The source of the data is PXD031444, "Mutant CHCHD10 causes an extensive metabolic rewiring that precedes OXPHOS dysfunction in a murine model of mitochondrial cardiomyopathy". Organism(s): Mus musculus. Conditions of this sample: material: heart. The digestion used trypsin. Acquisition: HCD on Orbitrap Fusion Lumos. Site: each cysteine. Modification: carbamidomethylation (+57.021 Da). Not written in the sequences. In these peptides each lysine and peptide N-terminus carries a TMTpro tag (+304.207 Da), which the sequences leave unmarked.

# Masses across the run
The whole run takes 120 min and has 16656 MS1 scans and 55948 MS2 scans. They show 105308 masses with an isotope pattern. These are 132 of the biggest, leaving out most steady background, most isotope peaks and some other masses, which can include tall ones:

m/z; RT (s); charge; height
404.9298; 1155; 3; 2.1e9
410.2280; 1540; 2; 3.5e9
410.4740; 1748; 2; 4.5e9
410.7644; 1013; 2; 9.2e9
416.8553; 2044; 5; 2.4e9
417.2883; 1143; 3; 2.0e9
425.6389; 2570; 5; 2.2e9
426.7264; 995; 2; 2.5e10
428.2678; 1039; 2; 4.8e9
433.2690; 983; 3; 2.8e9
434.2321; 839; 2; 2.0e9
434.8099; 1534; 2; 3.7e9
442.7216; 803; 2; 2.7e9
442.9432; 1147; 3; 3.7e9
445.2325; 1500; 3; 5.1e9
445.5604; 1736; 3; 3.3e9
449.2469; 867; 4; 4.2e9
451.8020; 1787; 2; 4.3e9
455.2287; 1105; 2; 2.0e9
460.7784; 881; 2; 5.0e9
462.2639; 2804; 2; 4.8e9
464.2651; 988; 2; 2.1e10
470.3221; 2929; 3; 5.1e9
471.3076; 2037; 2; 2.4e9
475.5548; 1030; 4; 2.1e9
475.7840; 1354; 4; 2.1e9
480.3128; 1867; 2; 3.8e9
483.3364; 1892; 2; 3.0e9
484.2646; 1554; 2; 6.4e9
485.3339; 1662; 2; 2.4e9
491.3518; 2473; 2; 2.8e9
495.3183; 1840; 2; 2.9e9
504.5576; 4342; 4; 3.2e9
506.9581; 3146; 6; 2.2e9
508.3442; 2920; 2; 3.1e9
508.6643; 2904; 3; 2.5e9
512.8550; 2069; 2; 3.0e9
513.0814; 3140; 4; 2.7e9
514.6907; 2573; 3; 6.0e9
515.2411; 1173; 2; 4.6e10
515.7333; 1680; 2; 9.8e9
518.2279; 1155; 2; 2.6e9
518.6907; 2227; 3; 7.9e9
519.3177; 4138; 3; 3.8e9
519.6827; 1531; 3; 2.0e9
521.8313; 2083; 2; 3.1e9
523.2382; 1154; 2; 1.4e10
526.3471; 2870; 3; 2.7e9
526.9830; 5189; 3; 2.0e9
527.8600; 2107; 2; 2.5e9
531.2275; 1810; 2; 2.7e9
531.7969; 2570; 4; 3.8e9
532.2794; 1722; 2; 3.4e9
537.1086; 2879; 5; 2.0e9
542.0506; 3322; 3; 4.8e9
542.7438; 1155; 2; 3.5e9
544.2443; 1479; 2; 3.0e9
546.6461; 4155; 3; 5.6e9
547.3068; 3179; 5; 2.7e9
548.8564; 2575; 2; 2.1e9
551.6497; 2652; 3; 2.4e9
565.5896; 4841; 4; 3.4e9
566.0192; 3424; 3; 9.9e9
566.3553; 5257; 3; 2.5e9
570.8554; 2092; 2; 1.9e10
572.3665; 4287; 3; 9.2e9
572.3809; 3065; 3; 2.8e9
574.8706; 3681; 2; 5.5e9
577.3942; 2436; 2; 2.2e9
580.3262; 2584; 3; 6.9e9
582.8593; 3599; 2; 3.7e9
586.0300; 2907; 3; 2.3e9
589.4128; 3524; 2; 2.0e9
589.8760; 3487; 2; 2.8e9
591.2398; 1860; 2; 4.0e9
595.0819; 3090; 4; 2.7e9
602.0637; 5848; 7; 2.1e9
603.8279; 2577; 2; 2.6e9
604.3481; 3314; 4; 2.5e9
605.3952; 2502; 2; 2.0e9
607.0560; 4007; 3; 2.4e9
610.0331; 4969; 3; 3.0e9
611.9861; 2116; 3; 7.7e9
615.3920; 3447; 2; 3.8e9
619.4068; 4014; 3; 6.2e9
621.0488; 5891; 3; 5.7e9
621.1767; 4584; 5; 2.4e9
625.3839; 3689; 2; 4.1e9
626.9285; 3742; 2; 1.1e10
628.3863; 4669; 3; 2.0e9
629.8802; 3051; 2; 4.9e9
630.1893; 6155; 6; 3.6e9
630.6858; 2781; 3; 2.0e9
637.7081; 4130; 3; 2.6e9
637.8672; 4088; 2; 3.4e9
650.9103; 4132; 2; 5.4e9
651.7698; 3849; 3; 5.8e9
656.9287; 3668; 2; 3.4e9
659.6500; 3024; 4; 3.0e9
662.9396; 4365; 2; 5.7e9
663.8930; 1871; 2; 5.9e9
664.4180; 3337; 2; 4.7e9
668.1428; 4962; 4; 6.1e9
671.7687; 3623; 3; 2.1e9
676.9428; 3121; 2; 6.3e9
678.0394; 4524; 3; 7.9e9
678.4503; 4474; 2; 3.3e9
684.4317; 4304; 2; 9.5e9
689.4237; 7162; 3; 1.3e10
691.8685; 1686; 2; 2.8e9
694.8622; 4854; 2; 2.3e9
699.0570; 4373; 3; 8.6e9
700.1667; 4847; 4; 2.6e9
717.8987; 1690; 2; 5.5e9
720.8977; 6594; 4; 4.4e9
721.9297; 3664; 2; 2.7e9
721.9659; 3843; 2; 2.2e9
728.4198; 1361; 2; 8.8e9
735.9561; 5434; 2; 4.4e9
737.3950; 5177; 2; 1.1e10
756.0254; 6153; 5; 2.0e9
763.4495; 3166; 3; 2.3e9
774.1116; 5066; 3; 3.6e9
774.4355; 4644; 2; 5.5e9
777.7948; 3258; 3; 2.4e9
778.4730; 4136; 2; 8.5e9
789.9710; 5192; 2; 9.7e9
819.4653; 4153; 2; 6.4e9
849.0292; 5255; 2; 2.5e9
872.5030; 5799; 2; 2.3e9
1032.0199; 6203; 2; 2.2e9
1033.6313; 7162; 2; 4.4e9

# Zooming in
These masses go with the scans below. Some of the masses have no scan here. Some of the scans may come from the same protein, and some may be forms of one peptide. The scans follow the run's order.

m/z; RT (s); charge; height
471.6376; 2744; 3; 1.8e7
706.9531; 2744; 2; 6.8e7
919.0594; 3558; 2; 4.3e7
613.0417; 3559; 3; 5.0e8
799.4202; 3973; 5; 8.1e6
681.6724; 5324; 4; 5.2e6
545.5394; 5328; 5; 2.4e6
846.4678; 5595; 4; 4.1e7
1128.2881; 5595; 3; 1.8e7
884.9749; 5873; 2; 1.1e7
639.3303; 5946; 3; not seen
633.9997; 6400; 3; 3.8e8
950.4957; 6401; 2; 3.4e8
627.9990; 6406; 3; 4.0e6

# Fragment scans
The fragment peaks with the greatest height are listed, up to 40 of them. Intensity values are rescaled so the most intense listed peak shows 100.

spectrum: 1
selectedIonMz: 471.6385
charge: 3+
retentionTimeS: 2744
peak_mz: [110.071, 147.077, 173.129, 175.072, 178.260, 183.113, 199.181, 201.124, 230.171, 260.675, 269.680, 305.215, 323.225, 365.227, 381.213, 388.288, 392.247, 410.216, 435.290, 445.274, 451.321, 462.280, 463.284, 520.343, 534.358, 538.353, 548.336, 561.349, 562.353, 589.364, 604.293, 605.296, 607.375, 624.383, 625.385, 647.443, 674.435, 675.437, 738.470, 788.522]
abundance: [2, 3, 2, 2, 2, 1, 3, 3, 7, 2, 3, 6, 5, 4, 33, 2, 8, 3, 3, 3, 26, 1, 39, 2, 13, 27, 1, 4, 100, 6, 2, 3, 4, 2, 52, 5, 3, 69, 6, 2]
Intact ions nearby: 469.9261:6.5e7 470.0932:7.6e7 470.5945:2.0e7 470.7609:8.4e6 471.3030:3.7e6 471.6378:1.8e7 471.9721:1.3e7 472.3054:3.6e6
Peak annotations: y1 = 451.321, y2 = 538.353, y2²⁺ = 269.680, y3 = 625.385, y4 = 738.470, b1 = 392.247, b2 = 463.284, b3 = 562.353, b4 = 675.437, b5 = 788.522, y2-H2O = 520.343, y2-H2O²⁺ = 260.675, y3-H2O = 607.375, b2-H2O = 445.274, a2 = 435.290, a3 = 534.358, a4 = 647.443, int SS-CO = 147.077, int IS-CO = 173.129, int SS = 175.072, int IS-H2O = 183.113, int IS = 201.124, intact tag = 305.215
Best match: SAVLISSK
Estimated confidence: near certain
Competing matches: none in contention
Protein: Trifunctional enzyme subunit alpha, mitochondrial (Hadha, Q8BMS1)

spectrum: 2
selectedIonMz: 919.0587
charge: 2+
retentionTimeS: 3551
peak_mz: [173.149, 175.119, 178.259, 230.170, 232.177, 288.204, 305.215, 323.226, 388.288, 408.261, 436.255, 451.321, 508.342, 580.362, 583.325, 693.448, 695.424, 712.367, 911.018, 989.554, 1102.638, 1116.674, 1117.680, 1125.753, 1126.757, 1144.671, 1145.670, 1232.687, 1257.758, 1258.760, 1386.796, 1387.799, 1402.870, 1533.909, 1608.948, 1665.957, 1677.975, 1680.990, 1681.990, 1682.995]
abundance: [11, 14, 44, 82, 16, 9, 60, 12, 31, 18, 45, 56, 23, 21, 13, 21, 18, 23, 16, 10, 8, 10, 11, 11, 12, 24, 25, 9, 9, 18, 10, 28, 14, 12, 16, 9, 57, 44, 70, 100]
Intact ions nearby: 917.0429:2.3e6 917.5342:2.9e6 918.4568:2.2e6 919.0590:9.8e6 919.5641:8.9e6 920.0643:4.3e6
Peak annotations: y1 = 451.321, y2 = 580.362, y3 = 693.448, y4 = 1125.753, b1 = 436.255, b2 = 583.325, b3 = 712.367, b4 = 1144.671, b5 = 1257.758, b6 = 1386.796, a1 = 408.261, a4 = 1116.674, intact tag = 305.215, a4 13C = 1117.680, y4 13C = 1126.757, b4 13C = 1145.670
Best match: MFEKLEK
Estimated confidence: near certain
Competing matches: none in contention
Protein: Trifunctional enzyme subunit alpha, mitochondrial (Hadha, Q8BMS1)

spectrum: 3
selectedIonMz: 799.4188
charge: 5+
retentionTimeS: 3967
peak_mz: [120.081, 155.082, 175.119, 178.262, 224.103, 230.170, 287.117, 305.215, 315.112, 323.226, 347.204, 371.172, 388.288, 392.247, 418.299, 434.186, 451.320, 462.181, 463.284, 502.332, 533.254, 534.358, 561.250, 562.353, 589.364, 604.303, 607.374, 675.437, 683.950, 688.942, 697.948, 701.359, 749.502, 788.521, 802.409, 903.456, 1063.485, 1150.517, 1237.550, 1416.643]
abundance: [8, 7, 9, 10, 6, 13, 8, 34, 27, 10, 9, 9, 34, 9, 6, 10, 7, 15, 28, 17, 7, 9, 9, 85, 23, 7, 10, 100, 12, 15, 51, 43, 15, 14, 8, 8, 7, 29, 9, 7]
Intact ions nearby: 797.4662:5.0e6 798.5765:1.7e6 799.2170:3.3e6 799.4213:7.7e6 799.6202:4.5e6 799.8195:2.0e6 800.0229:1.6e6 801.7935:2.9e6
Relative to scan 1, this peptide measures about 2580.16 Da heavier. Recurring here: that scan's b1, b2, b3, b4 and b5.
Peak annotations: y1 = 175.119, y3 = 347.204, y5 = 604.303, y6 = 701.359, y7 = 802.409, y8 = 903.456, y9 = 1063.485, y10 = 1150.517, y11 = 1237.550, b1 = 392.247, b2 = 463.284, b3 = 562.353, b4 = 675.437, b5 = 788.521, b8²⁺ = 697.948, b8-H2O²⁺ = 688.942, a3 = 534.358, int PG = 155.082, int PGC = 315.112, int PGCF = 462.181, int PGCFV = 561.250, int SSK-H2O = 589.364, int SSK = 607.374, imm F = 120.081, intact tag = 305.215
Best match: SAVLISSKPGCFVAGADINM[+15.9949]LSSCTTPQEATR
Estimated confidence: very likely
Competing matches: none in contention
Protein: Trifunctional enzyme subunit alpha, mitochondrial (Hadha, Q8BMS1)

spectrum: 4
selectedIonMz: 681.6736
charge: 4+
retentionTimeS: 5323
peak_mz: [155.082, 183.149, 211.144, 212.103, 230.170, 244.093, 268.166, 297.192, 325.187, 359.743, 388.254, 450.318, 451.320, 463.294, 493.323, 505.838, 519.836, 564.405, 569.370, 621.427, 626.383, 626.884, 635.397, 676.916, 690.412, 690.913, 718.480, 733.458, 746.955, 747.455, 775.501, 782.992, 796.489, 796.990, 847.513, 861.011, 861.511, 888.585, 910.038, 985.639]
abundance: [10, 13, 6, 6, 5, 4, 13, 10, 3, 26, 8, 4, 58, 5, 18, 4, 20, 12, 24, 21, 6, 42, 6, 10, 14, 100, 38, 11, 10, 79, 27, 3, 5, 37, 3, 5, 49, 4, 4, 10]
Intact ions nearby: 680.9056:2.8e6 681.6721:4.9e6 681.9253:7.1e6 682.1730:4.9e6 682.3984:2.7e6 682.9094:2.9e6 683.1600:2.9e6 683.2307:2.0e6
Peak annotations: y1 = 451.320, y2 = 564.405, y3 = 621.427, y4 = 718.480, y4²⁺ = 359.743, y5 = 775.501, y5²⁺ = 388.254, y6 = 888.585, b3²⁺ = 463.294, b4²⁺ = 519.836, b5²⁺ = 569.370, b6²⁺ = 626.884, b7²⁺ = 690.913, b8²⁺ = 747.455, b9²⁺ = 796.990, b10²⁺ = 861.511, precursor-H2O⁴⁺ = 676.916, int GP = 155.082, int GPG = 212.103, int DQ = 244.093, int LGP = 268.166, int LGPG = 325.187
Best match: KMGLVDQLVEP[+15.9949]LGPGIK as its M+1 isotope
Estimated confidence: very likely
Competing matches: none in contention
Protein: Trifunctional enzyme subunit alpha, mitochondrial (Hadha, Q8BMS1)

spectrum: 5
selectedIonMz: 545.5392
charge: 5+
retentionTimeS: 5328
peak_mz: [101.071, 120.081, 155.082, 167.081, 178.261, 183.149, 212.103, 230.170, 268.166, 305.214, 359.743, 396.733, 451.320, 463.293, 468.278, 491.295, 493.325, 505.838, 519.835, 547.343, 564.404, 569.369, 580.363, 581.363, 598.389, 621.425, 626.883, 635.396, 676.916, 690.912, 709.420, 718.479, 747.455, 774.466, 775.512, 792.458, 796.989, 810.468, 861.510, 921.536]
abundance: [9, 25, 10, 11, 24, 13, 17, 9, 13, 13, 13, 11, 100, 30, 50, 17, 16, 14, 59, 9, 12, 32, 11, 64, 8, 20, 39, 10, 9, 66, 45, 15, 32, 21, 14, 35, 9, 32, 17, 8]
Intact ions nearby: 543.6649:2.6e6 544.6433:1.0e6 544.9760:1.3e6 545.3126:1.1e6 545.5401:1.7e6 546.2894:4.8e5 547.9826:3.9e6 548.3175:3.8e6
Peak annotations: y1 = 451.320, y2 = 564.404, y3 = 621.425, y4 = 718.479, y4²⁺ = 359.743, b3²⁺ = 463.293, b4²⁺ = 519.835, b5²⁺ = 569.369, b6²⁺ = 626.883, b7²⁺ = 690.912, b8²⁺ = 747.455, b9²⁺ = 796.989, b10²⁺ = 861.510, int GP = 155.082, int GPG = 212.103, int LGP = 268.166, imm Q = 101.071, intact tag = 305.214
Best match: KMGLVDQLVEP[+15.9949]LGPGIK as its M+1 isotope
Estimated confidence: likely
Competing matches: none in contention
Protein: Trifunctional enzyme subunit alpha, mitochondrial (Hadha, Q8BMS1), if the peptide is right

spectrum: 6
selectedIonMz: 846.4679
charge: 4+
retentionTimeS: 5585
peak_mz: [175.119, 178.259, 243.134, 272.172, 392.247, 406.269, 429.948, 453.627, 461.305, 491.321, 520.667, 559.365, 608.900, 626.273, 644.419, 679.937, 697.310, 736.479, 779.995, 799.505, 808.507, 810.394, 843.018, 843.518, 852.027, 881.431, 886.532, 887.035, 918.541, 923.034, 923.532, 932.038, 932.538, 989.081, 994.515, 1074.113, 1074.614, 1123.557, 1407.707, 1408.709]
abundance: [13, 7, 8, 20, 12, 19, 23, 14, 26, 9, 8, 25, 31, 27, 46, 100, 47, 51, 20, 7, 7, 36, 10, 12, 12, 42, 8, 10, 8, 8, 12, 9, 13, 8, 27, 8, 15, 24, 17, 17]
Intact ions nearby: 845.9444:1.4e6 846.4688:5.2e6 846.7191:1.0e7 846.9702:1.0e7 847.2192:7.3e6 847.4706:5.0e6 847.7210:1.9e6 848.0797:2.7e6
Peak annotations: y1 = 175.119, y4 = 626.273, y5 = 697.310, y6 = 810.394, y7 = 881.431, y8 = 994.515, y9 = 1123.557, y13 = 1407.707, b1 = 392.247, b3²⁺ = 461.305, b5²⁺ = 559.365, b6²⁺ = 608.900, b7²⁺ = 644.419, b8²⁺ = 679.937, b9²⁺ = 736.479, b10²⁺ = 779.995, b11²⁺ = 808.507, b12²⁺ = 852.027, b13²⁺ = 932.038, b17²⁺ = 1074.113, b11-H2O²⁺ = 799.505, b12-H2O²⁺ = 843.018, b13-H2O²⁺ = 923.034, b13-NH3²⁺ = 923.532, int LE = 243.134, b12-H2O²⁺ 13C = 843.518, b13²⁺ 13C = 932.538, b17²⁺ 13C = 1074.614, y13 13C = 1408.709
Best match: SPKPVVAAISGSCLGGGLELAIACQYR
Estimated confidence: near certain
Competing matches: none in contention
Protein: Trifunctional enzyme subunit alpha, mitochondrial (Hadha, Q8BMS1)

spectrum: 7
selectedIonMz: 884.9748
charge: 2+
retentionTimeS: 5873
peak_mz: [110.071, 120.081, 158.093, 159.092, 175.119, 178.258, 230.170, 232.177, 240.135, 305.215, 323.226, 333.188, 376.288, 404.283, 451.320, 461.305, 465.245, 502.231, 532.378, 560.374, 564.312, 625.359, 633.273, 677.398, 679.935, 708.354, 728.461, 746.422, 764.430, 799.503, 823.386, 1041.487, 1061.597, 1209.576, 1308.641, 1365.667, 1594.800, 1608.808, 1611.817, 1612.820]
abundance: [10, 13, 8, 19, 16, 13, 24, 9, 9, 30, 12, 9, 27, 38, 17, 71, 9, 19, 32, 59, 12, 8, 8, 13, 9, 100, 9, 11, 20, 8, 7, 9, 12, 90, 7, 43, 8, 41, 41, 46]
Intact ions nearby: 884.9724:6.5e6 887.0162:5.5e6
Peak annotations: y1 = 175.119, y3 = 333.188, y6 = 708.354, y7 = 823.386, y9 = 1041.487, y11 = 1209.576, y12 = 1308.641, y13 = 1365.667, b1 = 404.283, b2 = 461.305, b3 = 560.374, b5 = 728.461, b6 = 799.503, b8 = 1061.597, y1-NH3 = 158.093, a1 = 376.288, a3 = 532.378, int PAA = 240.135, int PAAFD = 502.231, int PAAFDM = 633.273, imm F = 120.081, intact tag = 305.215
Best match: VGVPAAFDMMLTGR
Estimated confidence: near certain
Competing matches: none in contention
Protein: Trifunctional enzyme subunit alpha, mitochondrial (Hadha, Q8BMS1)

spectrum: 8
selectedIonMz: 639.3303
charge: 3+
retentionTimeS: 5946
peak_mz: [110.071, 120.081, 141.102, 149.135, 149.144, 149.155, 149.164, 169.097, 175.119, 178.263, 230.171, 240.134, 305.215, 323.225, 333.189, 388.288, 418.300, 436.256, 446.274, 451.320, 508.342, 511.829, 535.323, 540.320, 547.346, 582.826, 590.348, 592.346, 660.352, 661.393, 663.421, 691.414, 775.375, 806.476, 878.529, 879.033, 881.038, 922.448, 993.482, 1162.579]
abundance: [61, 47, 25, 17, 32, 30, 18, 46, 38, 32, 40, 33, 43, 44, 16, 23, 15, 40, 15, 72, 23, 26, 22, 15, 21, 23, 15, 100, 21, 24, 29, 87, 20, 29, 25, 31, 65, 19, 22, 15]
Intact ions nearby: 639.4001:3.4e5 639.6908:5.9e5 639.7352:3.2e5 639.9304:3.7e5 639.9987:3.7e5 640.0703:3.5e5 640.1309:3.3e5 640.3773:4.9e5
Peak annotations: y1 = 175.119, y3 = 333.189, y4 = 446.274, b1 = 436.256, b2 = 535.323, b3 = 592.346, b4 = 691.414, y6-CH4SO = 660.352, y7-CH4SO = 775.375, y8-CH4SO = 922.448, y9-CH4SO = 993.482, a4 = 663.421, int PAA = 240.134, imm F = 120.081, intact tag = 305.215
Best match: MVGVPAAFDM[+15.9949]MLTGR
Estimated confidence: toss-up
Competing matches: MVGVPAAFDMM[+15.9949]LTGR (toss-up)
Positional isomers that this scan does not fully resolve.
Protein: Trifunctional enzyme subunit alpha, mitochondrial (Hadha, Q8BMS1)

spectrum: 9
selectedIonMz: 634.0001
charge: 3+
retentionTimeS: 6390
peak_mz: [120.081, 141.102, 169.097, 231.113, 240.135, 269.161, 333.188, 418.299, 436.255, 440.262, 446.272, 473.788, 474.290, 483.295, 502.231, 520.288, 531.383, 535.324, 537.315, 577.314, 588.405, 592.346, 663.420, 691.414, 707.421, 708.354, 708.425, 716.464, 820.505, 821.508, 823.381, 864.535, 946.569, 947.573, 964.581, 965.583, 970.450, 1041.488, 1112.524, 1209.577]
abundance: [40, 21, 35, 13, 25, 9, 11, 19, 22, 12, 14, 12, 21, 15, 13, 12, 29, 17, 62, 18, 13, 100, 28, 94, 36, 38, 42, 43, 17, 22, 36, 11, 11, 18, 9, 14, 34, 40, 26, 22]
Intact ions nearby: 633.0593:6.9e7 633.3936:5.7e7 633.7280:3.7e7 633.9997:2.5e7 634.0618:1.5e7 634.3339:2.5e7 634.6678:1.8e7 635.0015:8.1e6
Against scan 7, this peptide measures about 131.04 Da heavier. The peaks in common include that scan's y3, y6, y7, y9 and y11. Shifted by that mass: that scan's b1 to 535.324 (b2 here), b2 to 592.346 (b3 here), b3 to 691.414 (b4 here).
Peak annotations: y3 = 333.188, y4 = 446.272, y5 = 577.314, y6 = 708.354, y7 = 823.381, y8 = 970.450, y9 = 1041.488, y10 = 1112.524, y11 = 1209.577, b1 = 436.255, b2 = 535.324, b3 = 592.346, b4 = 691.414, a4 = 663.420, int PA-CO = 141.102, int PA = 169.097, int PAA = 240.135, int PAAFD = 502.231, imm F = 120.081
Best match: MVGVPAAFDMMLTGR
Estimated confidence: near certain
Competing matches: none in contention
Protein: Trifunctional enzyme subunit alpha, mitochondrial (Hadha, Q8BMS1)
Probably co-isolated: LLGQFTLIGIPPAPR (3+), giving y4 = 440.262, b2 = 531.383, y5 = 537.315, b3 = 588.405, y7 = 707.421, b4 = 716.464, y8 = 820.505, b6 = 964.581

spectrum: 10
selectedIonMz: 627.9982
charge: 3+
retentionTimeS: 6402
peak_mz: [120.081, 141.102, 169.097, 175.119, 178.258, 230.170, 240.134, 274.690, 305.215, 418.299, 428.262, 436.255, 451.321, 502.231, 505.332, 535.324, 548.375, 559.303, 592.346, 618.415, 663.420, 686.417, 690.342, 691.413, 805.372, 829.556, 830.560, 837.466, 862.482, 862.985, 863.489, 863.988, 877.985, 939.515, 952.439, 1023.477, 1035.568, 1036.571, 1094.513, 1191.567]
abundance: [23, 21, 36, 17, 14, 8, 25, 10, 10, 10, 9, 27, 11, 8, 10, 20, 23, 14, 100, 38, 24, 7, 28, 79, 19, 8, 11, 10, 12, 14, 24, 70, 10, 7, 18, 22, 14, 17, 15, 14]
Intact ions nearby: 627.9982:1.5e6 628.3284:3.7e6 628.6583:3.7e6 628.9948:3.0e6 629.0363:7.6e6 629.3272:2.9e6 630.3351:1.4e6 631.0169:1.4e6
Compared with scan 9, the neutral mass is about 18.01 Da lighter. Recurring here: that scan's b1, b2, b3 and b4. Moved by the same mass: scan 9's y4 to 428.262, y5 to 559.303, y6 to 690.342, y7 to 805.372, y8 to 952.439.
Peak annotations: y1 = 175.119, y4 = 428.262, y5 = 559.303, y6 = 690.342, y7 = 805.372, y8 = 952.439, y9 = 1023.477, y10 = 1094.513, y11 = 1191.567, b1 = 436.255, b2 = 535.324, b3 = 592.346, b4 = 691.413, a4 = 663.420, int PA-CO = 141.102, int PA = 169.097, int PAA = 240.134, int PAAFD = 502.231, imm F = 120.081, intact tag = 305.215
Best match: MVGVPAAFDMMLT[-18.0106]GR
Estimated confidence: very likely
Competing matches: none in contention
Protein: Trifunctional enzyme subunit alpha, mitochondrial (Hadha, Q8BMS1)

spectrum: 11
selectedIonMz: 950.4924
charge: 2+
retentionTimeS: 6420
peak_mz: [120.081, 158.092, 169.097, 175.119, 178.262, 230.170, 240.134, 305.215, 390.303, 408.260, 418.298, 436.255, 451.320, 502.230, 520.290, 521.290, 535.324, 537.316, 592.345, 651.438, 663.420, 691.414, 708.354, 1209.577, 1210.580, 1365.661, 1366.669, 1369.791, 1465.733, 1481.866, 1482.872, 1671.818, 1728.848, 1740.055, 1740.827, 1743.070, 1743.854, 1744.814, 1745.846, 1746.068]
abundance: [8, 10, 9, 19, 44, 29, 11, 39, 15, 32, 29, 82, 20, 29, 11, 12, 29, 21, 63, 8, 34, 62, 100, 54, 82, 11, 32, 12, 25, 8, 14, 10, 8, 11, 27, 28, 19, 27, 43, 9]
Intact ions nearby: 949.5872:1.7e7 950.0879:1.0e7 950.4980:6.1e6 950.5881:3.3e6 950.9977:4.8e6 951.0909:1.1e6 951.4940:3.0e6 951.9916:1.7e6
The same neutral mass as scan 9, in a different charge state and at about the same time. The peaks in common include that scan's b1, b2, b3, b4, y6 and y11.
Peak annotations: y1 = 175.119, y6 = 708.354, y11 = 1209.577, y13 = 1365.661, b1 = 436.255, b2 = 535.324, b3 = 592.345, b4 = 691.414, y1-NH3 = 158.092, a1 = 408.260, a4 = 663.420, int PA = 169.097, int PAA = 240.134, int PAAFD = 502.230, imm F = 120.081, intact tag = 305.215
Best match: MVGVPAAFDMMLTGR
Estimated confidence: very likely
Competing matches: none in contention
Protein: Trifunctional enzyme subunit alpha, mitochondrial (Hadha, Q8BMS1)

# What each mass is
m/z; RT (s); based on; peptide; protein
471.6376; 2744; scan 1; SAVLISSK; Hadha
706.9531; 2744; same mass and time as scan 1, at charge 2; SAVLISSK; Hadha
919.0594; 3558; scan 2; MFEKLEK; Hadha
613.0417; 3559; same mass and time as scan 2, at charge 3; MFEKLEK; Hadha
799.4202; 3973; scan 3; SAVLISSKPGCFVAGADINM[+15.9949]LSSCTTPQEATR; Hadha
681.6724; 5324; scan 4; KMGLVDQLVEP[+15.9949]LGPGIK as its M+1 isotope; Hadha
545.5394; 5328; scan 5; KMGLVDQLVEP[+15.9949]LGPGIK as its M+1 isotope (uncertain); Hadha, if the peptide is right
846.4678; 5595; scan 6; SPKPVVAAISGSCLGGGLELAIACQYR; Hadha
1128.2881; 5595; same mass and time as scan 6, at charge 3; SPKPVVAAISGSCLGGGLELAIACQYR; Hadha
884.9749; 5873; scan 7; VGVPAAFDMMLTGR; Hadha
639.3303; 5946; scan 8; MVGVPAAFDM[+15.9949]MLTGR (site uncertain); Hadha
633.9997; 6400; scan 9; MVGVPAAFDMMLTGR; Hadha
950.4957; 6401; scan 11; MVGVPAAFDMMLTGR; Hadha
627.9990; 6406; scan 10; MVGVPAAFDMMLT[-18.0106]GR; Hadha

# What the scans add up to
- Scans 1, 2, 3, 4, 6, 7, 8, 9, 10 and 11: 7 peptides of Trifunctional enzyme subunit alpha, mitochondrial (Hadha, Q8BMS1). These scans cover residues 87-118, 126-159, 191-205 and 214-230 of its 763 residues. Scan 5 may belong here too.